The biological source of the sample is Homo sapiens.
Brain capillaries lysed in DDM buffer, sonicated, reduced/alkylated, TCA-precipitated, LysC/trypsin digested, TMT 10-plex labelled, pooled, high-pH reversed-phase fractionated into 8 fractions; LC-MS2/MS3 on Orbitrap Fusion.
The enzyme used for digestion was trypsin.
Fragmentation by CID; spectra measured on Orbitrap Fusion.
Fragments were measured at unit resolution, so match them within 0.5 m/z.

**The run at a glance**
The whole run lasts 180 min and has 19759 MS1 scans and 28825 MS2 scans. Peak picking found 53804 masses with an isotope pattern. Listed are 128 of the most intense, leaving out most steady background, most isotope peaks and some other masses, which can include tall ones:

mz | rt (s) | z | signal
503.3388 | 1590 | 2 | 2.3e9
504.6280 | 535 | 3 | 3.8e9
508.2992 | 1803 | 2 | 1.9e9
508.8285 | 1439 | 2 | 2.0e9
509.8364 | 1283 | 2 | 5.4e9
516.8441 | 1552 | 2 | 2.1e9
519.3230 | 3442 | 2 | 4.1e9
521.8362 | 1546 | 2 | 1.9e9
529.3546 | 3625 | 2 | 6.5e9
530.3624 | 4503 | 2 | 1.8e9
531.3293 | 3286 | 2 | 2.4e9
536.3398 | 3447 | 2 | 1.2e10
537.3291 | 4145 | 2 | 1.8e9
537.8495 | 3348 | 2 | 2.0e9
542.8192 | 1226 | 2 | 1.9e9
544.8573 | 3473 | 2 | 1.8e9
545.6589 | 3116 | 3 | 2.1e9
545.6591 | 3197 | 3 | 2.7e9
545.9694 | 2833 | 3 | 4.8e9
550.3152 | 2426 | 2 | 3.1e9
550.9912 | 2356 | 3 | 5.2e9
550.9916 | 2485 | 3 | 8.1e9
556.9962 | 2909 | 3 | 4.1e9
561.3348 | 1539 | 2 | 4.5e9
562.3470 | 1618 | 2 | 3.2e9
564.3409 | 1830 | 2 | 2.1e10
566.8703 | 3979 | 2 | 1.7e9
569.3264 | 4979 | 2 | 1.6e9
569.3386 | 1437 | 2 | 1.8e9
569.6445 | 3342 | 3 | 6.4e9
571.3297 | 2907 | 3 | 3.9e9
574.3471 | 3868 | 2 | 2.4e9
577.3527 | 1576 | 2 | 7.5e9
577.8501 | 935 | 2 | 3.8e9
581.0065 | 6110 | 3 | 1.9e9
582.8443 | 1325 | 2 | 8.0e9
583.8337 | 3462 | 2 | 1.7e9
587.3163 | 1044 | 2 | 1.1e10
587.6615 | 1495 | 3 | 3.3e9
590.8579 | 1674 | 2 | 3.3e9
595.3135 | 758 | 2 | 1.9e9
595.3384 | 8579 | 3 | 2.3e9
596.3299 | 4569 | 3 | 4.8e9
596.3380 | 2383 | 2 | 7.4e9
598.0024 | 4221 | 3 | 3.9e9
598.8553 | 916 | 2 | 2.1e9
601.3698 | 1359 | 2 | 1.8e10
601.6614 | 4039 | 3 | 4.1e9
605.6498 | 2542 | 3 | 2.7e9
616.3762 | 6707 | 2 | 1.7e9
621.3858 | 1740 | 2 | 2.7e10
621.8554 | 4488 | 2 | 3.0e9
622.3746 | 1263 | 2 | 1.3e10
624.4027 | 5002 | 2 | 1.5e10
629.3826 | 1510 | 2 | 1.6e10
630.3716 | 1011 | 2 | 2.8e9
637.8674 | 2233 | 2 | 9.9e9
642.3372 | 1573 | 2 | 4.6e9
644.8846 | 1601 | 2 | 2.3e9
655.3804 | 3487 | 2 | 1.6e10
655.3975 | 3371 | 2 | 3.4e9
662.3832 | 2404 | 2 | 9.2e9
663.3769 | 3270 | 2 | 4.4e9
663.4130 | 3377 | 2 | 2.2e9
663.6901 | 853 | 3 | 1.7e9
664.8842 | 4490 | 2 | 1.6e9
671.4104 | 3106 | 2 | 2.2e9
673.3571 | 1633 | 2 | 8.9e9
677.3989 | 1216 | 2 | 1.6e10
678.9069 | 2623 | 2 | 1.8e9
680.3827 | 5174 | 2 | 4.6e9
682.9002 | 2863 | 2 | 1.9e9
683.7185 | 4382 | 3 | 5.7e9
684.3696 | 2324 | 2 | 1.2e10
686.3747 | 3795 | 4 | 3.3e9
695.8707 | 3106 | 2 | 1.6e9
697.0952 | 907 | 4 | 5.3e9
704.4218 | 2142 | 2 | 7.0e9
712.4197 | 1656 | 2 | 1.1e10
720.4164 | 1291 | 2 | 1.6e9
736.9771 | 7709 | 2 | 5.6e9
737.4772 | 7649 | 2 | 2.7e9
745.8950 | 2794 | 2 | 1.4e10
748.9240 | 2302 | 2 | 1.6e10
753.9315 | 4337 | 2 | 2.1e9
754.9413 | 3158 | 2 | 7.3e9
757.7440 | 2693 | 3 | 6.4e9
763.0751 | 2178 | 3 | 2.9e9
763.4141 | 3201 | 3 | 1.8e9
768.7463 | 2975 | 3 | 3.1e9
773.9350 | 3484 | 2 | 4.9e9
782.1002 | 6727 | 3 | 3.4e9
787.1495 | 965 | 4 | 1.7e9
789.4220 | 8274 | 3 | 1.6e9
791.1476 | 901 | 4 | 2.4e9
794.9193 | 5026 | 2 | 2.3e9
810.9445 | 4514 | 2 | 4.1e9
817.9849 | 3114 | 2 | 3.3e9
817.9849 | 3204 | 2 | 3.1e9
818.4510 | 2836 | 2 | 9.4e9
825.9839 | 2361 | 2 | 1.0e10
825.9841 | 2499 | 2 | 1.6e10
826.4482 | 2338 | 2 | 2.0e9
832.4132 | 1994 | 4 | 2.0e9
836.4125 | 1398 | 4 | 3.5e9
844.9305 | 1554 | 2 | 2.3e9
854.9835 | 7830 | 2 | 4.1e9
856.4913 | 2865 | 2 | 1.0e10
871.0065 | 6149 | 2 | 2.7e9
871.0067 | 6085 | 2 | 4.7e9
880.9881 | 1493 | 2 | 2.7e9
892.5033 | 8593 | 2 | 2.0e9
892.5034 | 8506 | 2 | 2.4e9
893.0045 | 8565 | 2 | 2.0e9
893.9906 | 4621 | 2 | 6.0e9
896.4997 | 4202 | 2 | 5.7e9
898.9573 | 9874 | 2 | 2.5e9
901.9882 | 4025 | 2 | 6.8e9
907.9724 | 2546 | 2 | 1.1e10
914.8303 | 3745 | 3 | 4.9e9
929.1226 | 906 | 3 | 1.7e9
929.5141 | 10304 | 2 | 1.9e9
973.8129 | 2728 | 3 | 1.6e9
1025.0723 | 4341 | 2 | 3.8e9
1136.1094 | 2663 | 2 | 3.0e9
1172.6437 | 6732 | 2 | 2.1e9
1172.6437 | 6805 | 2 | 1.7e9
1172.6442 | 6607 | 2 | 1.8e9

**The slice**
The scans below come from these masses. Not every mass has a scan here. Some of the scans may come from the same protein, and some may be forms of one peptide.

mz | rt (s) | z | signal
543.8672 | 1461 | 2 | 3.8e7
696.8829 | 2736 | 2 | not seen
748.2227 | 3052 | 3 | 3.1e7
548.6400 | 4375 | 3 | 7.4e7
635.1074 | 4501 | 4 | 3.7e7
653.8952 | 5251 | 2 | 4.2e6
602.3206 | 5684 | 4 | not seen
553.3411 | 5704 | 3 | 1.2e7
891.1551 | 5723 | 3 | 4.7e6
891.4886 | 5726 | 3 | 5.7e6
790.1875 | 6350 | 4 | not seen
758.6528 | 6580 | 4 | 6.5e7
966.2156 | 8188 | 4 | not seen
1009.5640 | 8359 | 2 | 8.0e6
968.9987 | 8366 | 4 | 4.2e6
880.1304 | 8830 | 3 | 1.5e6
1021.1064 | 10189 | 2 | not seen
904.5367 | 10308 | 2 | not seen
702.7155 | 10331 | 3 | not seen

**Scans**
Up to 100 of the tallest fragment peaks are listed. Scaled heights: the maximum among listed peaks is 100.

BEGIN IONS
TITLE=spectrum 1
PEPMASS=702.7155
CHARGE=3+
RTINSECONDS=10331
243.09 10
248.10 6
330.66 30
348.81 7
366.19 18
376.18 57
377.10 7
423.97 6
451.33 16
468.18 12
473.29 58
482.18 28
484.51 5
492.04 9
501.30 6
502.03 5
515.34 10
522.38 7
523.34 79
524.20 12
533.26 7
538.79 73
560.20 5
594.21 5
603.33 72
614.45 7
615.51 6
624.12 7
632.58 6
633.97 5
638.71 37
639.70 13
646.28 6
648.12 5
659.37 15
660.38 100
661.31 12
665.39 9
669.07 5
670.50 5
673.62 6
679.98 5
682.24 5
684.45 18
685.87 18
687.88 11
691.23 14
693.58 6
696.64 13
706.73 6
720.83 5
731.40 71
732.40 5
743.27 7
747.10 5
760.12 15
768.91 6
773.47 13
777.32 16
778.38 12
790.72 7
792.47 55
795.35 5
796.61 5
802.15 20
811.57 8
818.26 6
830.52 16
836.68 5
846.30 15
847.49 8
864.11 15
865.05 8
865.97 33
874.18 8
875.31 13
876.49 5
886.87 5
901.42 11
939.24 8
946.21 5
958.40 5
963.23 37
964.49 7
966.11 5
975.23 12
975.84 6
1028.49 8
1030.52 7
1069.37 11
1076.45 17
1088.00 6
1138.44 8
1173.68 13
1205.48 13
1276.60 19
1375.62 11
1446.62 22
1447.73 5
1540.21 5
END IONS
Assigned peaks: 376.18 (y1 +K[TMT6plex]), 523.34 (y2 +F), 660.38 (y3 +H), 330.66 (y3²⁺), 731.40 (y4 +A), 366.19 (y4²⁺), 830.52 (y5 +V), 901.42 (y6 +A), 451.33 (y6²⁺), 1030.52 (y7 +E), 665.39 (y10²⁺ +SVI), 795.35 (y12²⁺ +ME), 777.32 (b5), 482.18 (b7²⁺ +SV), 1076.45 (b8 +I), 538.79 (b8²⁺), 1205.48 (b9 +E), 603.33 (b9²⁺), 1276.60 (b10 +A), 638.71 (b10²⁺), 1375.62 (b11 +V), 1446.62 (b12 +A), 792.47 (b13²⁺ +H), 865.97 (b14²⁺ +F), 846.30 (b6-H2O), 473.29 (b7-H2O²⁺), 594.21 (b9-H2O²⁺), 696.64 (parent-H2O³⁺), 377.10 (y1 M+1), 524.20 (y2 M+1), 661.31 (y3 M+1), 732.40 (y4 M+1), 847.49 (b6-H2O M+1), 1447.73 (b12 M+1)
Assignment: [TMT6plex]-ETGMESVIEAVAHFK[TMT6plex] - 99%

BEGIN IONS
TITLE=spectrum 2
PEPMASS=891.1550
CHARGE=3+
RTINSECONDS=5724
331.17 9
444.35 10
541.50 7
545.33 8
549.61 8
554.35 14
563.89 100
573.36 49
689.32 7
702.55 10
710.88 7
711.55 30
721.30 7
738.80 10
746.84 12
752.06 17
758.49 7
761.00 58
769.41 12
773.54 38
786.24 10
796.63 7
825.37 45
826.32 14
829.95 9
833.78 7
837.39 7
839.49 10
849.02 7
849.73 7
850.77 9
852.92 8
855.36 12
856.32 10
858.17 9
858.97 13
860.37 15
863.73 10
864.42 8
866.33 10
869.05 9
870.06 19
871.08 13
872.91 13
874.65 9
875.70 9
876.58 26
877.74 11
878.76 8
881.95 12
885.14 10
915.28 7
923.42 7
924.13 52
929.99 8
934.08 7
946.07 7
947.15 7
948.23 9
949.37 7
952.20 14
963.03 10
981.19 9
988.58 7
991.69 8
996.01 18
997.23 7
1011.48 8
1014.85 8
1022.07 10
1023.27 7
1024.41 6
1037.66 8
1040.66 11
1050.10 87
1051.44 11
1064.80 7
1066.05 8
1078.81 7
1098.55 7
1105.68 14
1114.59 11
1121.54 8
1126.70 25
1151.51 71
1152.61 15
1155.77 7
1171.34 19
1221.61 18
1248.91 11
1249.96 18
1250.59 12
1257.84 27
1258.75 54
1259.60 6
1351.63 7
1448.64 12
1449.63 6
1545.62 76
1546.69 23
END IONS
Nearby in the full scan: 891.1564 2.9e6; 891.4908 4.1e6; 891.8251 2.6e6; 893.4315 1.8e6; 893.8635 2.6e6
Assigned peaks: 825.37 (y7), 1151.51 (y10 +PND), 1250.59 (y11 +V), 1351.63 (y12 +T), 1448.64 (y13 +P), 1545.62 (y14 +P), 773.54 (y14²⁺), 952.20 (y15²⁺ +K[TMT6plex]), 1050.10 (y17²⁺ +PV), 1114.59 (y18²⁺ +E), 1171.34 (y19²⁺ +L), 331.17 (b1 +[TMT6plex]-T), 444.35 (b2 +L), 573.36 (b3 +E), 769.41 (b5 +PV), 1126.70 (b6 +K[TMT6plex]), 563.89 (b6²⁺), 711.55 (b9²⁺ +PPT), 761.00 (b10²⁺ +V), 924.13 (b13²⁺ +PND), 1121.54 (b16²⁺ +YMT), 923.42 (y8-NH3), 1105.68 (y18-H2O²⁺), 752.06 (b10-H2O²⁺), 545.33 (a3), 885.14 (parent-H2O³⁺), 826.32 (y7 M+1), 1152.61 (y10 M+1), 1449.63 (y13 M+1), 1546.69 (y14 M+1)
Assignment: [TMT6plex]-TLEPVK[TMT6plex]PPTVPNDYMTSPAR - 99%

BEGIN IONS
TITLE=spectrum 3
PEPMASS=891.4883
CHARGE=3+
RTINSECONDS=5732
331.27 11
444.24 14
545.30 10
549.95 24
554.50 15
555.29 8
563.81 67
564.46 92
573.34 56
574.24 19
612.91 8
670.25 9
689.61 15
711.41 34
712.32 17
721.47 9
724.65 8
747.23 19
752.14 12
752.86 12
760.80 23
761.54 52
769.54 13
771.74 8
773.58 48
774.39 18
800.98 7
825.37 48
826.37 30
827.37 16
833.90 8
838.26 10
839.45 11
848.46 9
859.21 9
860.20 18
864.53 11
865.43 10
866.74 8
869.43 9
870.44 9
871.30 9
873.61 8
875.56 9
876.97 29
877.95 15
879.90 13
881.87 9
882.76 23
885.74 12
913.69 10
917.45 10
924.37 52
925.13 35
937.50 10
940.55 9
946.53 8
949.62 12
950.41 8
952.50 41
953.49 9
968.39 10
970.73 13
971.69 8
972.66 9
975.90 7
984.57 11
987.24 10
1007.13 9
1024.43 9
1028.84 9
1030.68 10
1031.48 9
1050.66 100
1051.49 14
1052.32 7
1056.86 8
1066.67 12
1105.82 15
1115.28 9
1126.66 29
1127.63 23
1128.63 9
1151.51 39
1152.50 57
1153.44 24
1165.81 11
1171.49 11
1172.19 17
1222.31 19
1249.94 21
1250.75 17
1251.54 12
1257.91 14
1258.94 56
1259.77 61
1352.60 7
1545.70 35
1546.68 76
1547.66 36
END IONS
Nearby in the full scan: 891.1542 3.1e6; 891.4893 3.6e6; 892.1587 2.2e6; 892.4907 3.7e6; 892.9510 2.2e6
Against scan 2, this peptide measures about 1.00 Da heavier. Shared peaks include that scan's b5, b6, b6²⁺, b9²⁺, b13²⁺, y7, y14²⁺ and y15²⁺.
Assigned peaks: 825.37 (y7), 940.55 (y8 +D), 1152.50 (y10 +PN[Deamidated]), 1352.60 (y12 +TV), 1546.68 (y14 +PP), 773.58 (y14²⁺), 952.50 (y15²⁺ +K[TMT6plex]), 1050.66 (y17²⁺ +PV), 1115.28 (y18²⁺ +E), 331.27 (b1 +[TMT6plex]-T), 444.24 (b2 +L), 573.34 (b3 +E), 769.54 (b5 +PV), 1126.66 (b6 +K[TMT6plex]), 563.81 (b6²⁺), 711.41 (b9²⁺ +PPT), 924.37 (b13²⁺), 1165.81 (b17²⁺), 1249.94 (b19²⁺ +PA), 752.14 (b10-H2O²⁺), 545.30 (a3), 885.74 (parent-H2O³⁺), 574.24 (b3 M+1), 826.37 (y7 M+1), 1127.63 (b6 M+1), 1153.44 (y10 M+1), 1547.66 (y14 M+1)
Assignment: [TMT6plex]-TLEPVK[TMT6plex]PPTVPN[Deamidated]DYMTSPAR - 85%

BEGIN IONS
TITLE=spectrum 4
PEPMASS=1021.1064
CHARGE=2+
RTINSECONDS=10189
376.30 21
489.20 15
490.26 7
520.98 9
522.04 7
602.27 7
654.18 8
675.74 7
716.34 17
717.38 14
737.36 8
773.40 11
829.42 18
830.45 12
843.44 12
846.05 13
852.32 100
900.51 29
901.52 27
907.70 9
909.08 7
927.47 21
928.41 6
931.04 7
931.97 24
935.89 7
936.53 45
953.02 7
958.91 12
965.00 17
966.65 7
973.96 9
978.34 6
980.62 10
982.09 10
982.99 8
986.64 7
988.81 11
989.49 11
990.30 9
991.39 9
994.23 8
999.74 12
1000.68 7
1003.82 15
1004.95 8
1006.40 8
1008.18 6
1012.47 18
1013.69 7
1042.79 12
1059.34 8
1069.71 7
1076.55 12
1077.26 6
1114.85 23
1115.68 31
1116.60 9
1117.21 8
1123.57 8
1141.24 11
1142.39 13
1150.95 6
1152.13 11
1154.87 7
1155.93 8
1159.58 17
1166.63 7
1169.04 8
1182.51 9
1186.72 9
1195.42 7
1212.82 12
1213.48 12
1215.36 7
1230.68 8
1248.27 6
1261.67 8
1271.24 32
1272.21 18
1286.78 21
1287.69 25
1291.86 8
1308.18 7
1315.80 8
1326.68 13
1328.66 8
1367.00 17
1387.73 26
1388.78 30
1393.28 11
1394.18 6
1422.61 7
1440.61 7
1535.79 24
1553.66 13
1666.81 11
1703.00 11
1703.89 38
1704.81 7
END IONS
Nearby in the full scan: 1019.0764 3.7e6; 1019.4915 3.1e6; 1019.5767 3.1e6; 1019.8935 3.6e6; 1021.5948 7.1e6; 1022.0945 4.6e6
Assigned peaks: 376.30 (y1 +K[TMT6plex]), 602.27 (y3 +II), 716.34 (y4 +N), 829.42 (y5 +L), 900.51 (y6 +A), 1114.85 (y8 +TI), 1286.78 (y10 +GD), 1387.73 (y11 +T), 1703.00 (y14 +PAF), 852.32 (y14²⁺), 936.53 (y16²⁺ +PA), 654.18 (b7), 927.47 (b10 +TGD), 737.36 (b8-H2O), 1123.57 (b12-H2O), 1422.61 (b15-NH3), 1535.79 (b16-NH3), 489.20 (y2 or b6-H2O), 830.45 (y5 M+1), 928.41 (b10 M+1)
Assignment: IGPAPAFTGDTIALNIIK[TMT6plex] - 90%

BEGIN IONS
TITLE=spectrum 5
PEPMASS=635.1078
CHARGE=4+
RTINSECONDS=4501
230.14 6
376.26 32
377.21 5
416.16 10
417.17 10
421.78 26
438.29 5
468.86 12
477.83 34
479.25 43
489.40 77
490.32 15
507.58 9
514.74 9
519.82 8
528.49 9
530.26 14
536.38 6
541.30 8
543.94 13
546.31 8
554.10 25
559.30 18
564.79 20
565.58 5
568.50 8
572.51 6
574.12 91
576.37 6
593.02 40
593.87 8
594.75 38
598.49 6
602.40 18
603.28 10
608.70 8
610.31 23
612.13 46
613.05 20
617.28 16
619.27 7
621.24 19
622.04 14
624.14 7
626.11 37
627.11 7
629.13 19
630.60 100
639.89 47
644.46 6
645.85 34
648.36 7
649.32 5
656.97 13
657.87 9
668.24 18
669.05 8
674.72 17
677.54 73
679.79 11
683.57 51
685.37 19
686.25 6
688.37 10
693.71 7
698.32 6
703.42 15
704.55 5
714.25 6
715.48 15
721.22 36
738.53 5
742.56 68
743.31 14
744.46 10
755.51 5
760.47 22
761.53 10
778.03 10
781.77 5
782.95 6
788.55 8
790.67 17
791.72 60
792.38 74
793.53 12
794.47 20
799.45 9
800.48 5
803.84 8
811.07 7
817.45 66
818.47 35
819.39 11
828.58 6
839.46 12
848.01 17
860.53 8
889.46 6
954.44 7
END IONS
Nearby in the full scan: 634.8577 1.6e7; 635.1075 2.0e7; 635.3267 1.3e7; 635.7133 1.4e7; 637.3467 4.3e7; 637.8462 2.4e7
Assigned peaks: 376.26 (y1 +K[TMT6plex]), 489.40 (y2 +L), 602.40 (y3 +I), 703.42 (y4 +T), 760.47 (y5 +G), 817.45 (y6 +G), 477.83 (y7²⁺ +H), 790.67 (y14²⁺), 848.01 (y15²⁺ +D), 421.78 (b5²⁺), 479.25 (b6²⁺ +D), 514.74 (b7²⁺ +A), 656.97 (b10²⁺ +NVA), 742.56 (b12²⁺ +GN), 792.38 (b13²⁺ +V), 860.53 (b14²⁺ +H), 574.12 (b14³⁺), 593.02 (b15³⁺ +G), 645.85 (b17³⁺ +GT), 683.57 (b18³⁺ +I), 721.22 (b19³⁺ +L), 685.37 (b11²⁺ or y4-H2O), 377.21 (y1 M+1), 490.32 (y2 M+1), 603.28 (y3 M+1), 704.55 (y4 M+1), 761.53 (y5 M+1), 818.47 (y6 M+1)
Assignment: [TMT6plex]-IMRPDDANVAGNVHGGTILK[TMT6plex] selected as M+1 - 90%

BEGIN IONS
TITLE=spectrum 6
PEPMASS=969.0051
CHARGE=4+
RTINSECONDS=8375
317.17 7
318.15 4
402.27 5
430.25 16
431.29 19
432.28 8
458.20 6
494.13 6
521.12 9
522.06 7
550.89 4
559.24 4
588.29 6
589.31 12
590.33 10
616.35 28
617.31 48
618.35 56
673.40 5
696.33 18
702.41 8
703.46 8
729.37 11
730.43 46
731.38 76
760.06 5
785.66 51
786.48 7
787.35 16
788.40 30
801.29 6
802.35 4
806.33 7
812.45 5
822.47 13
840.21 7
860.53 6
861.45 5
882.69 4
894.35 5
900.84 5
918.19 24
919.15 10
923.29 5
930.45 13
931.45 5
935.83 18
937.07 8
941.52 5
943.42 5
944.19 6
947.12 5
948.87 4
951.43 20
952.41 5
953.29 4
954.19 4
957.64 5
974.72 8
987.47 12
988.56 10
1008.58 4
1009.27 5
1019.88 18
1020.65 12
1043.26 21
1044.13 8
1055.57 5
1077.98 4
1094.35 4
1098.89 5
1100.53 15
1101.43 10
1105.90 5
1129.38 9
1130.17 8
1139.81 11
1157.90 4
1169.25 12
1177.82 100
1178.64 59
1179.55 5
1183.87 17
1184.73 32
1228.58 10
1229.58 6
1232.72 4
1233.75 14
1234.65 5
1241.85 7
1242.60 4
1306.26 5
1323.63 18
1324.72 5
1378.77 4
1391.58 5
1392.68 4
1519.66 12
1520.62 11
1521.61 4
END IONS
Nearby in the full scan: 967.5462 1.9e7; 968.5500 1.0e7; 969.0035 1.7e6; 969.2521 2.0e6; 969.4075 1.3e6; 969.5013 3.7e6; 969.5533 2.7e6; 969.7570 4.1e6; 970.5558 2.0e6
Assigned peaks: 787.35 (y7), 957.64 (y9 +GL), 918.19 (y17²⁺), 974.72 (y18²⁺ +I), 1043.26 (y19²⁺ +H), 785.66 (y22³⁺ +PGD), 1241.85 (y23²⁺ +Q), 458.20 (b2 +[TMT6plex]-LD), 616.35 (b4 +TG), 673.40 (b5 +G), 801.29 (b6 +Q), 930.45 (b7 +E), 987.47 (b8 +G), 1228.58 (b10 +LQ), 1391.58 (b11 +Y), 1519.66 (b12 +Q), 1019.88 (b17²⁺), 430.25 (a2), 1100.53 (b9 or y20²⁺), 1129.38 (y21²⁺ or b30³⁺), 1177.82 (y22²⁺ or y33³⁺), 931.45 (b7 M+1), 1229.58 (b10 M+1), 1392.68 (b11 M+1), 1520.62 (b12 M+1)
Assignment: [TMT6plex]-LDTGGQEGLQYQPGDHIGVC[Carbamidomethyl]PPNRPGLVEALLSR - 99%

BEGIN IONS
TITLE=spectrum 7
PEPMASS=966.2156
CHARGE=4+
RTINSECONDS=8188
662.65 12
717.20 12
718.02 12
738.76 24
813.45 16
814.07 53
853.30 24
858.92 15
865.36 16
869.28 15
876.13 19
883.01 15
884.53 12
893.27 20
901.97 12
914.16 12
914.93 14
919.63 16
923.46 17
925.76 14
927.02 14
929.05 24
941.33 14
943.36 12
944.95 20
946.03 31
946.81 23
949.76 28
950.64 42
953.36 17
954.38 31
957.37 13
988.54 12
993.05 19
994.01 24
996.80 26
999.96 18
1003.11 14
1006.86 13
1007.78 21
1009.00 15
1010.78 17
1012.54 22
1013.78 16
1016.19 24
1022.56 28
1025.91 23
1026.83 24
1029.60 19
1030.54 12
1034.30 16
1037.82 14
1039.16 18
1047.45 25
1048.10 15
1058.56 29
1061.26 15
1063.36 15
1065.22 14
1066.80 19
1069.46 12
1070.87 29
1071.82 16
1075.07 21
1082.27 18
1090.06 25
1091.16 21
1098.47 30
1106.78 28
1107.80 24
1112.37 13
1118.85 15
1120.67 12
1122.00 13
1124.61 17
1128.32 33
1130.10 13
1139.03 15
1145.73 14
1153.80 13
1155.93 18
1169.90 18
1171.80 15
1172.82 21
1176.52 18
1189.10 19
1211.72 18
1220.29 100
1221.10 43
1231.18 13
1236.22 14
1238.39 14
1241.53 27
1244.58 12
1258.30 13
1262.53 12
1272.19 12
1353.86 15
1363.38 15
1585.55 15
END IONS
Assigned peaks: no assignments
Assignment: unidentified

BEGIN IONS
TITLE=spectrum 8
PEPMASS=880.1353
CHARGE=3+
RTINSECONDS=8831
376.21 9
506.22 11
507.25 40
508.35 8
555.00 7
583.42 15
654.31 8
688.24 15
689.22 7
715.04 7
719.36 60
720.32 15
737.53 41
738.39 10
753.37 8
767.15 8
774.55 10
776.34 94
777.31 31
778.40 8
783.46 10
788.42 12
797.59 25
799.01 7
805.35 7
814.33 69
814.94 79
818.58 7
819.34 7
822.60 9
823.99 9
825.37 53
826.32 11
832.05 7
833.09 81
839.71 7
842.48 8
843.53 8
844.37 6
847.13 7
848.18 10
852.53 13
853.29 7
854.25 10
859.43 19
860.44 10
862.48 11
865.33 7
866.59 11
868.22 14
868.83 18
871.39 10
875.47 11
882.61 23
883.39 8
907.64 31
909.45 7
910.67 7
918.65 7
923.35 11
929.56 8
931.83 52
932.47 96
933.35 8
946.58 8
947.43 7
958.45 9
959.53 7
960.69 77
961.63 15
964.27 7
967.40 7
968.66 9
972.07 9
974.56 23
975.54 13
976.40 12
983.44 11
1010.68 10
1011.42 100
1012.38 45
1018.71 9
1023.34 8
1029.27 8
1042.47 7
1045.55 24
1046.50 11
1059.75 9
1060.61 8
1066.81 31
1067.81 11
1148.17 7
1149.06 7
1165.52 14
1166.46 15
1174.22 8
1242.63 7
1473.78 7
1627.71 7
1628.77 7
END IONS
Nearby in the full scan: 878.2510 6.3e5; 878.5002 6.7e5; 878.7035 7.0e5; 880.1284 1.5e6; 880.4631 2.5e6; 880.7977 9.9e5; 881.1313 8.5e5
Assigned peaks: 376.21 (y1 +K[TMT6plex]), 507.25 (y2 +M), 719.36 (y4 +PD), 776.34 (y5 +G), 875.47 (y6 +V), 974.56 (y7 +V), 1045.55 (y8 +A), 1473.78 (y12), 737.53 (y12²⁺), 1627.71 (y14 +PG), 814.94 (y14²⁺), 907.64 (y15²⁺ +W), 688.24 (b4), 825.37 (b5 +H), 1011.42 (b6 +W), 506.22 (b6²⁺), 1165.52 (b8 +PG), 583.42 (b8²⁺), 797.59 (b12²⁺), 833.09 (b13²⁺ +A), 882.61 (b14²⁺ +V), 932.47 (b15²⁺ +V), 960.69 (b16²⁺ +G), 1066.81 (b18²⁺ +PD), 805.35 (y14-H2O²⁺), 788.42 (b12-H2O²⁺), 823.99 (b13-H2O²⁺), 983.44 (a6), 508.35 (y2 M+1), 689.22 (b4 M+1), 720.32 (y4 M+1), 777.31 (y5 M+1), 826.32 (b5 M+1), 975.54 (y7 M+1), 1012.38 (b6 M+1), 1046.50 (y8 M+1), 1628.77 (y14 M+1)
Assignment: [TMT6plex]-IETDHWPGPPSFAVVGPDMK[TMT6plex] - 90%

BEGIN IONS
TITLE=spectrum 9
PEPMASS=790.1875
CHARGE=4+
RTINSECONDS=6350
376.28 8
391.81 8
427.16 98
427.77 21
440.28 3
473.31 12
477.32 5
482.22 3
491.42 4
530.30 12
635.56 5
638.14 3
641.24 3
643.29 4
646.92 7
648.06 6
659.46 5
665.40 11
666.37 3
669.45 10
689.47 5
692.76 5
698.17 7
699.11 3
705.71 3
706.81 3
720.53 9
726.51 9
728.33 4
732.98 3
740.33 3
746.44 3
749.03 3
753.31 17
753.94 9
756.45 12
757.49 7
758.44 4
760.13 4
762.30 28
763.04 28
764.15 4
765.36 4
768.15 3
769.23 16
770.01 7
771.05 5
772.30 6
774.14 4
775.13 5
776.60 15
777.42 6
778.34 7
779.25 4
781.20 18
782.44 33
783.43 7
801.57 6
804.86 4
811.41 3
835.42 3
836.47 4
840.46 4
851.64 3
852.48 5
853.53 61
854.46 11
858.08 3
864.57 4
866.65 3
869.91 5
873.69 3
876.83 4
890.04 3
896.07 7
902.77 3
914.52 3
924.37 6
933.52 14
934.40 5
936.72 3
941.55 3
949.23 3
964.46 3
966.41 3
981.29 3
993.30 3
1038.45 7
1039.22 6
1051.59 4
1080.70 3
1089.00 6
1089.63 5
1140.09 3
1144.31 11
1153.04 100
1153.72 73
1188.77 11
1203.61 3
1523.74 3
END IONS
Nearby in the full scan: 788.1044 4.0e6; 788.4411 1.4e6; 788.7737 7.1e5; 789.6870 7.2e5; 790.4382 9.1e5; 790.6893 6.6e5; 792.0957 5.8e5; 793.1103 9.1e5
Assigned peaks: 376.28 (y1 +K[TMT6plex]), 473.31 (y2 +P), 530.30 (y3 +G), 659.46 (y4 +E), 756.45 (y5 +P), 853.53 (y6 +P), 427.16 (y6²⁺), 1140.09 (y20²⁺), 1188.77 (y21²⁺ +P), 669.45 (b5), 890.04 (b16²⁺), 933.52 (b17²⁺ +S), 1153.04 (b21²⁺), 836.47 (y6-NH3), 1144.31 (b21-H2O²⁺), 782.44 (y13²⁺ or b6), 757.49 (y5 M+1), 854.46 (y6 M+1)
Assignment: [TMT6plex]-APASLLPPAPEHSPPSSPLTQPPEGPK[TMT6plex] - 99%

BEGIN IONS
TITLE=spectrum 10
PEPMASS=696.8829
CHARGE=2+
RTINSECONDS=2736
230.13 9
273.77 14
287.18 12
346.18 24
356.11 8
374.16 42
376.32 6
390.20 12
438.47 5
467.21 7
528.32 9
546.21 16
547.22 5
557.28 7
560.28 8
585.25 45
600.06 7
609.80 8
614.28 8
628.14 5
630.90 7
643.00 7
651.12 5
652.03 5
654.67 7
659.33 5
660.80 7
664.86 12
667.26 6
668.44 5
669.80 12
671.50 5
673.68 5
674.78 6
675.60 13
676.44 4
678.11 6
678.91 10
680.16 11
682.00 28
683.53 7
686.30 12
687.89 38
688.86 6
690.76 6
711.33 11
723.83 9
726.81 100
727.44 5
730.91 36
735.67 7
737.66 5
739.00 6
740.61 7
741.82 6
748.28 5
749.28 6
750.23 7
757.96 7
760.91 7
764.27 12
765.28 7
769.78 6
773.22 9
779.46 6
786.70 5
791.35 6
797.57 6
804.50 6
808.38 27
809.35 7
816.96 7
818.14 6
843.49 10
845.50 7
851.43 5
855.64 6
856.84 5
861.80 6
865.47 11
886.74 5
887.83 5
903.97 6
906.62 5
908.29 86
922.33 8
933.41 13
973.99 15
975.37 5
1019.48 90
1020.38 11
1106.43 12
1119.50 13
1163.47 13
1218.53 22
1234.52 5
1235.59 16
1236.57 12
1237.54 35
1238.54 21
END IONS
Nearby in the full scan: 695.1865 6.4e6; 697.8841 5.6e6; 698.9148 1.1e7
Assigned peaks: 614.28 (y5), 711.33 (y6 +P), 808.38 (y7 +P), 865.47 (y8 +G), 922.33 (y9 +G), 1019.48 (y10 +P), 1106.43 (y11 +S), 287.18 (b1 +[TMT6plex]-G), 374.16 (b2 +S), 528.32 (b4 +PG), 585.25 (b5 +G), 779.46 (b7 +PP), 933.41 (b9 +PG), 1119.50 (b10 +W), 1218.53 (b11 +V), 791.35 (y7-NH3), 356.11 (b2-H2O), 346.18 (a2), 557.28 (a5), 687.89 (parent-H2O²⁺), 809.35 (y7 M+1), 1020.38 (y10 M+1)
Assignment: [TMT6plex]-GSPGGPPPGWVR - 99%

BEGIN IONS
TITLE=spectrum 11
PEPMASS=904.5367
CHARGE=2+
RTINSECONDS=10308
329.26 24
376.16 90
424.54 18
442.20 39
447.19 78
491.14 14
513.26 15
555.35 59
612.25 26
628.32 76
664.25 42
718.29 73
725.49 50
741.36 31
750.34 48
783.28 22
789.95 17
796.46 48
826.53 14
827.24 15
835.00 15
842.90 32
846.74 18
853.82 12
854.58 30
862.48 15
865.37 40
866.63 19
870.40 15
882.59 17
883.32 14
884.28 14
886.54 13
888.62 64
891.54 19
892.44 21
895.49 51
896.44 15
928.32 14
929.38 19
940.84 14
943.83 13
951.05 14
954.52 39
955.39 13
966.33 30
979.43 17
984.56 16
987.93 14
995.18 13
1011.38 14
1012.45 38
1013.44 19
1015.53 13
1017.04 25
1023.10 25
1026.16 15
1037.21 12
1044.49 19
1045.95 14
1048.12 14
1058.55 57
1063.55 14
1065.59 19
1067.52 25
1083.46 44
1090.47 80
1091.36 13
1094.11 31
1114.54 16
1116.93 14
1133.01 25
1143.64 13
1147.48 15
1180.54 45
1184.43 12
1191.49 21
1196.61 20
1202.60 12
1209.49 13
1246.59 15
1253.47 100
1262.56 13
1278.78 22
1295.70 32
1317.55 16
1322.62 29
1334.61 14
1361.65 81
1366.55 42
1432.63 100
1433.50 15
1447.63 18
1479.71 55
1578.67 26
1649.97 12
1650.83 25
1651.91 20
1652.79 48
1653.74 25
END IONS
Assigned peaks: 376.16 (y1 +K[TMT6plex]), 447.19 (y2 +A), 725.49 (y4 +YD), 954.52 (y6 +TQ), 1067.52 (y7 +L), 1180.54 (y8 +I), 1295.70 (y9 +D), 513.26 (b3 +[TMT6plex]-GLI), 628.32 (b4 +D), 741.36 (b5 +I), 854.58 (b6 +L), 1083.46 (b8 +TQ), 1246.59 (b9 +Y), 1361.65 (b10 +D), 1432.63 (b11 +A), 1065.59 (b8-H2O), 895.49 (parent-H2O²⁺), 955.39 (y6 M+1), 1433.50 (b11 M+1)
Assignment: [TMT6plex]-GLIDILTQYDAK[TMT6plex] - 99%

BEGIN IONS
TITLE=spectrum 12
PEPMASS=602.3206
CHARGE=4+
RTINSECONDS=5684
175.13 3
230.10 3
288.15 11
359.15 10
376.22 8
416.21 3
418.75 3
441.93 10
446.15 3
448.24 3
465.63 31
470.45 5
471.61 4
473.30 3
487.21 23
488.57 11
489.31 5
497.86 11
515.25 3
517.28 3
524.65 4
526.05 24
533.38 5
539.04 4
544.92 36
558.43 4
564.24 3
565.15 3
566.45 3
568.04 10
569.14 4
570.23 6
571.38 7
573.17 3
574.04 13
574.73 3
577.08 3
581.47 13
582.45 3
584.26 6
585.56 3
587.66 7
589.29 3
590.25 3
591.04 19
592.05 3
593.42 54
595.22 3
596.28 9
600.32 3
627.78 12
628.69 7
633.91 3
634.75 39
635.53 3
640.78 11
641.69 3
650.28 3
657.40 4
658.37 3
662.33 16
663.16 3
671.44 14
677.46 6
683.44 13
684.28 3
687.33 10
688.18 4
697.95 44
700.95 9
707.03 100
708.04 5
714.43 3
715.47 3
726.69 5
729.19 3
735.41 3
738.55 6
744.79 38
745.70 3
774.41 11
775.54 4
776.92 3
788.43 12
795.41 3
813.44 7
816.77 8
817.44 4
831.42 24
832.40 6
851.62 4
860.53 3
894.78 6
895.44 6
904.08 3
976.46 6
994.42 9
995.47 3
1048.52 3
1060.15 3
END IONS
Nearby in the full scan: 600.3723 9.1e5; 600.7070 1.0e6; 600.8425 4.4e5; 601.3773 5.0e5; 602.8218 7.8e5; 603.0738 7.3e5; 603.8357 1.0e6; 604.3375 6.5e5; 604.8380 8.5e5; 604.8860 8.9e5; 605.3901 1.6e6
Assigned peaks: 175.13 (y1 +R), 288.15 (y2 +L), 359.15 (y3 +A), 487.21 (y4 +Q), 600.32 (y5 +I), 687.33 (y6 +S), 774.41 (y7 +S), 831.42 (y8 +G), 994.42 (y9 +Y), 497.86 (y9²⁺), 627.78 (b9²⁺), 671.44 (b10²⁺ +S), 707.03 (b11²⁺ +A), 788.43 (b12²⁺ +Y), 526.05 (b12³⁺), 544.92 (b13³⁺ +G), 574.04 (b14³⁺ +S), 640.78 (b16³⁺ +SI), 744.79 (b19³⁺ +QAL), 813.44 (y8-H2O), 976.46 (y9-H2O), 662.33 (b10-H2O²⁺), 697.95 (b11-H2O²⁺), 596.28 (a3), 688.18 (y6 M+1), 775.54 (y7 M+1), 832.40 (y8 M+1), 995.47 (y9 M+1)
Assignment: K[TMT6plex]HEALMSDLSAYGSSIQALR - 85%; or [TMT6plex]-KHEALMSDLSAYGSSIQALR - 10%

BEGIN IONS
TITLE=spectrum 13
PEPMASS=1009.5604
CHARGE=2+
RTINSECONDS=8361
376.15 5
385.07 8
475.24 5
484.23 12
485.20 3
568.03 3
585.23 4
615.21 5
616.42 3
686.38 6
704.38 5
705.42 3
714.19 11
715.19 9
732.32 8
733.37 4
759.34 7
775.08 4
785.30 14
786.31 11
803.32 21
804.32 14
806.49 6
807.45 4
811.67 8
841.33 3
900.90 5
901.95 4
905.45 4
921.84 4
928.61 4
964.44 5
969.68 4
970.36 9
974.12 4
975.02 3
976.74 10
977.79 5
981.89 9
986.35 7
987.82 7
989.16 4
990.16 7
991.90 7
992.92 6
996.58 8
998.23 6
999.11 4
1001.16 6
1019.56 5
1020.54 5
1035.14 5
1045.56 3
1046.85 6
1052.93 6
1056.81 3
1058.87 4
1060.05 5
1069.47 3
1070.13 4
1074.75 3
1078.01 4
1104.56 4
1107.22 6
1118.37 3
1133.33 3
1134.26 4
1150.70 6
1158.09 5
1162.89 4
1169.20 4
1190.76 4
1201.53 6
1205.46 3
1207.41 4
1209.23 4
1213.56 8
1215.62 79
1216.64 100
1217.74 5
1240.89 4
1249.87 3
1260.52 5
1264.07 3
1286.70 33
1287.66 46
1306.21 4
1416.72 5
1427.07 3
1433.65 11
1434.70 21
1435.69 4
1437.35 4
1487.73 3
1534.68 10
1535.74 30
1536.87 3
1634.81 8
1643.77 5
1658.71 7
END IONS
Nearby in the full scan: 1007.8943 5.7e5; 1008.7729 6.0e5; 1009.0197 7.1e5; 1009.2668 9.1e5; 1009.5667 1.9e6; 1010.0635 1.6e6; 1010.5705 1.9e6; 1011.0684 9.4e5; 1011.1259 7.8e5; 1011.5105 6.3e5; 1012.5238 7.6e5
Assigned peaks: no assignments
Assignment: no peptide assigned

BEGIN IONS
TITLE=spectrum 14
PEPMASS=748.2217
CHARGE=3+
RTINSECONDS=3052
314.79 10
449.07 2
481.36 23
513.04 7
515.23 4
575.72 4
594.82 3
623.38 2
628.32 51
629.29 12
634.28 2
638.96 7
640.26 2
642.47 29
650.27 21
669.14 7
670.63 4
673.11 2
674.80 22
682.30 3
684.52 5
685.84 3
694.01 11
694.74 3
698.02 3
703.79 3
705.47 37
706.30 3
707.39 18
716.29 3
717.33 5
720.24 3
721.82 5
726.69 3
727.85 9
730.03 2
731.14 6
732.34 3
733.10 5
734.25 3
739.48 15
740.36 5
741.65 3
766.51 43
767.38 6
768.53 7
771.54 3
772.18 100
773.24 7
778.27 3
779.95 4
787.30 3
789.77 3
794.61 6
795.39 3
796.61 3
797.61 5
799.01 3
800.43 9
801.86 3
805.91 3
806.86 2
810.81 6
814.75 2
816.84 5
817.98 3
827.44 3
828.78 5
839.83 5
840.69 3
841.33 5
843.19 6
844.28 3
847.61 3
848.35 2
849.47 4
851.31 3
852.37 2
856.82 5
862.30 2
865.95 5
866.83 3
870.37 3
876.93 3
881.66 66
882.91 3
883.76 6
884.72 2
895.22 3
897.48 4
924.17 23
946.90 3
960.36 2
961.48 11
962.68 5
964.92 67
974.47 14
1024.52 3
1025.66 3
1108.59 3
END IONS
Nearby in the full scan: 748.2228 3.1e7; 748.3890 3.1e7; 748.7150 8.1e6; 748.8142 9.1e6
Assigned peaks: no assignments
Assignment: no peptide assigned

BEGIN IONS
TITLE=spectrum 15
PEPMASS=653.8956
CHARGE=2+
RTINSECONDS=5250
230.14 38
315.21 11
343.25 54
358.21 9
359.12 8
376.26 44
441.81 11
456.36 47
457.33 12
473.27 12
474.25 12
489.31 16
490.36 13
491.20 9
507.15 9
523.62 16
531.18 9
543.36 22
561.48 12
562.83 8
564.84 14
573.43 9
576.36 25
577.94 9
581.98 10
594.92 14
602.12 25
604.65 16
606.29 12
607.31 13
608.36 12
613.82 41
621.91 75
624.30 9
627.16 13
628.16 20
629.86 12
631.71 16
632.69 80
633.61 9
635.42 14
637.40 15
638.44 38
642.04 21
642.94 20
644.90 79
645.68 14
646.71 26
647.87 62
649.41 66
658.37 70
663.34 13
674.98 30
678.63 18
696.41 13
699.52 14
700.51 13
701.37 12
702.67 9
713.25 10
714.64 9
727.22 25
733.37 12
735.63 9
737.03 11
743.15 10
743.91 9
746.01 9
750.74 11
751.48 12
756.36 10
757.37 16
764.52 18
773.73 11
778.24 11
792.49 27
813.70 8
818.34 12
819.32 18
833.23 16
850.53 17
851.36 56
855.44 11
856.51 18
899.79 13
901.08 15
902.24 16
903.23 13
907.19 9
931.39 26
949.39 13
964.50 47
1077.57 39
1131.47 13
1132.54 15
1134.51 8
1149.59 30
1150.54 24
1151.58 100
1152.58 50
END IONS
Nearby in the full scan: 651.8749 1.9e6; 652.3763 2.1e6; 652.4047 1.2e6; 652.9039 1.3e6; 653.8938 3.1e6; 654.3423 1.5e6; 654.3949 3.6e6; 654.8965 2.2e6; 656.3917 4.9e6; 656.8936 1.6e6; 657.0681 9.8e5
Assigned peaks: 376.26 (y1 +K[TMT6plex]), 489.31 (y2 +L), 649.41 (y3 +C[Carbamidomethyl]), 764.52 (y4 +D), 851.36 (y5 +S), 964.50 (y6 +L), 343.25 (b1 +[TMT6plex]-L), 456.36 (b2 +L), 543.36 (b3 +S), 658.37 (b4 +D), 818.34 (b5 +C[Carbamidomethyl]), 358.21 (y1-H2O), 315.21 (a1), 644.90 (parent-H2O²⁺), 457.33 (b2 M+1)
Assignment: [TMT6plex]-LLSDC[Carbamidomethyl]LK[TMT6plex] - 99%

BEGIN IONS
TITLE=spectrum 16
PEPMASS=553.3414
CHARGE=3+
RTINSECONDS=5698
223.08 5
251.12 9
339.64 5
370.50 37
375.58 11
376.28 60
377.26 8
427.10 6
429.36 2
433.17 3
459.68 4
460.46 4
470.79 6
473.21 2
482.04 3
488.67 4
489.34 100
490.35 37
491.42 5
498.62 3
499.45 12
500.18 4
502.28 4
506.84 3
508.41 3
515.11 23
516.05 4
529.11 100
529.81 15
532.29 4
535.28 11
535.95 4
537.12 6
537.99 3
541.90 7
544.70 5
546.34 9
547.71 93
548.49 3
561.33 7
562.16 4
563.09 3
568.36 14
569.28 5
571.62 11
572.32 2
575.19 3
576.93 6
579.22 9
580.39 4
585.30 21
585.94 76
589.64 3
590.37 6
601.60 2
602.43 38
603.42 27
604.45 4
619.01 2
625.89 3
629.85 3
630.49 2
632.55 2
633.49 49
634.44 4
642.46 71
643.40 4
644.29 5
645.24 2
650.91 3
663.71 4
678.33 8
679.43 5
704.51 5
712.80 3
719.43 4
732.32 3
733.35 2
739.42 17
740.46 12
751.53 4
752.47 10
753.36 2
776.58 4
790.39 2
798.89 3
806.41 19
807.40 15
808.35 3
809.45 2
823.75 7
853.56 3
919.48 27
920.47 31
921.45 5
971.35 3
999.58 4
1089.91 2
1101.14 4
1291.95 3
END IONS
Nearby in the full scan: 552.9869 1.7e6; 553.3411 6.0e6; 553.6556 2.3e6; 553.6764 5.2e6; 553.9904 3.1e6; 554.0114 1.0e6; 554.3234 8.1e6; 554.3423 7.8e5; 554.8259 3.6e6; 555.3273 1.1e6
Assigned peaks: 376.28 (y1 +K[TMT6plex]), 489.34 (y2 +L), 602.43 (y3 +I), 739.42 (y4 +H), 370.50 (y4²⁺), 579.22 (b3 +[TMT6plex]-DYA), 678.33 (b4 +V), 806.41 (b5 +Q), 919.48 (b6 +I), 529.11 (b7²⁺ +H), 585.30 (b8²⁺ +I), 547.71 (parent-H2O³⁺), 377.26 (y1 M+1), 490.35 (y2 M+1), 580.39 (b3 M+1)
Assignment: [TMT6plex]-DYAVQIHILK[TMT6plex] - 99%

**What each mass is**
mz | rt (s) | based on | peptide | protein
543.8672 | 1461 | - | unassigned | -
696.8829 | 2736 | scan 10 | [TMT6plex]-GSPGGPPPGWVR | NOS3
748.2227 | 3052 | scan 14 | unassigned | -
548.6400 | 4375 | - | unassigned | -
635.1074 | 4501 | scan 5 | [TMT6plex]-IMRPDDANVAGNVHGGTILK[TMT6plex] selected as M+1 | ACOT7
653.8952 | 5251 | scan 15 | [TMT6plex]-LLSDC[Carbamidomethyl]LK[TMT6plex] | ARAF
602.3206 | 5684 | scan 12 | K[TMT6plex]HEALMSDLSAYGSSIQALR (site uncertain) | SPTAN1
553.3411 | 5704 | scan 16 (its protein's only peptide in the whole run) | [TMT6plex]-DYAVQIHILK[TMT6plex] | NTN1 (rests on one peptide)
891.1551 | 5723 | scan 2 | [TMT6plex]-TLEPVK[TMT6plex]PPTVPNDYMTSPAR | ABI1
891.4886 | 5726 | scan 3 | [TMT6plex]-TLEPVK[TMT6plex]PPTVPN[Deamidated]DYMTSPAR | ABI1
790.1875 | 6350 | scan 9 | [TMT6plex]-APASLLPPAPEHSPPSSPLTQPPEGPK[TMT6plex] | NOS3
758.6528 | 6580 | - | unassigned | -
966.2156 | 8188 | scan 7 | unassigned | -
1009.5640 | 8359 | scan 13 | unassigned | -
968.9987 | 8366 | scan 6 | [TMT6plex]-LDTGGQEGLQYQPGDHIGVC[Carbamidomethyl]PPNRPGLVEALLSR | NOS3
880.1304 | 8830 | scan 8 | [TMT6plex]-IETDHWPGPPSFAVVGPDMK[TMT6plex] | ABLIM1
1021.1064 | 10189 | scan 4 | IGPAPAFTGDTIALNIIK[TMT6plex] | FBLN2
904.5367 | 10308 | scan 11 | [TMT6plex]-GLIDILTQYDAK[TMT6plex] | PIP4K2C
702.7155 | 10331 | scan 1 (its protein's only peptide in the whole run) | [TMT6plex]-ETGMESVIEAVAHFK[TMT6plex] | UBR2 (rests on one peptide)

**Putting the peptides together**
- Scans 6, 9 and 10: 3 peptides of Nitric oxide synthase 3 (NOS3, P29474). These scans cover residues 41-67, 783-816 and 835-846 of its 1203 residues.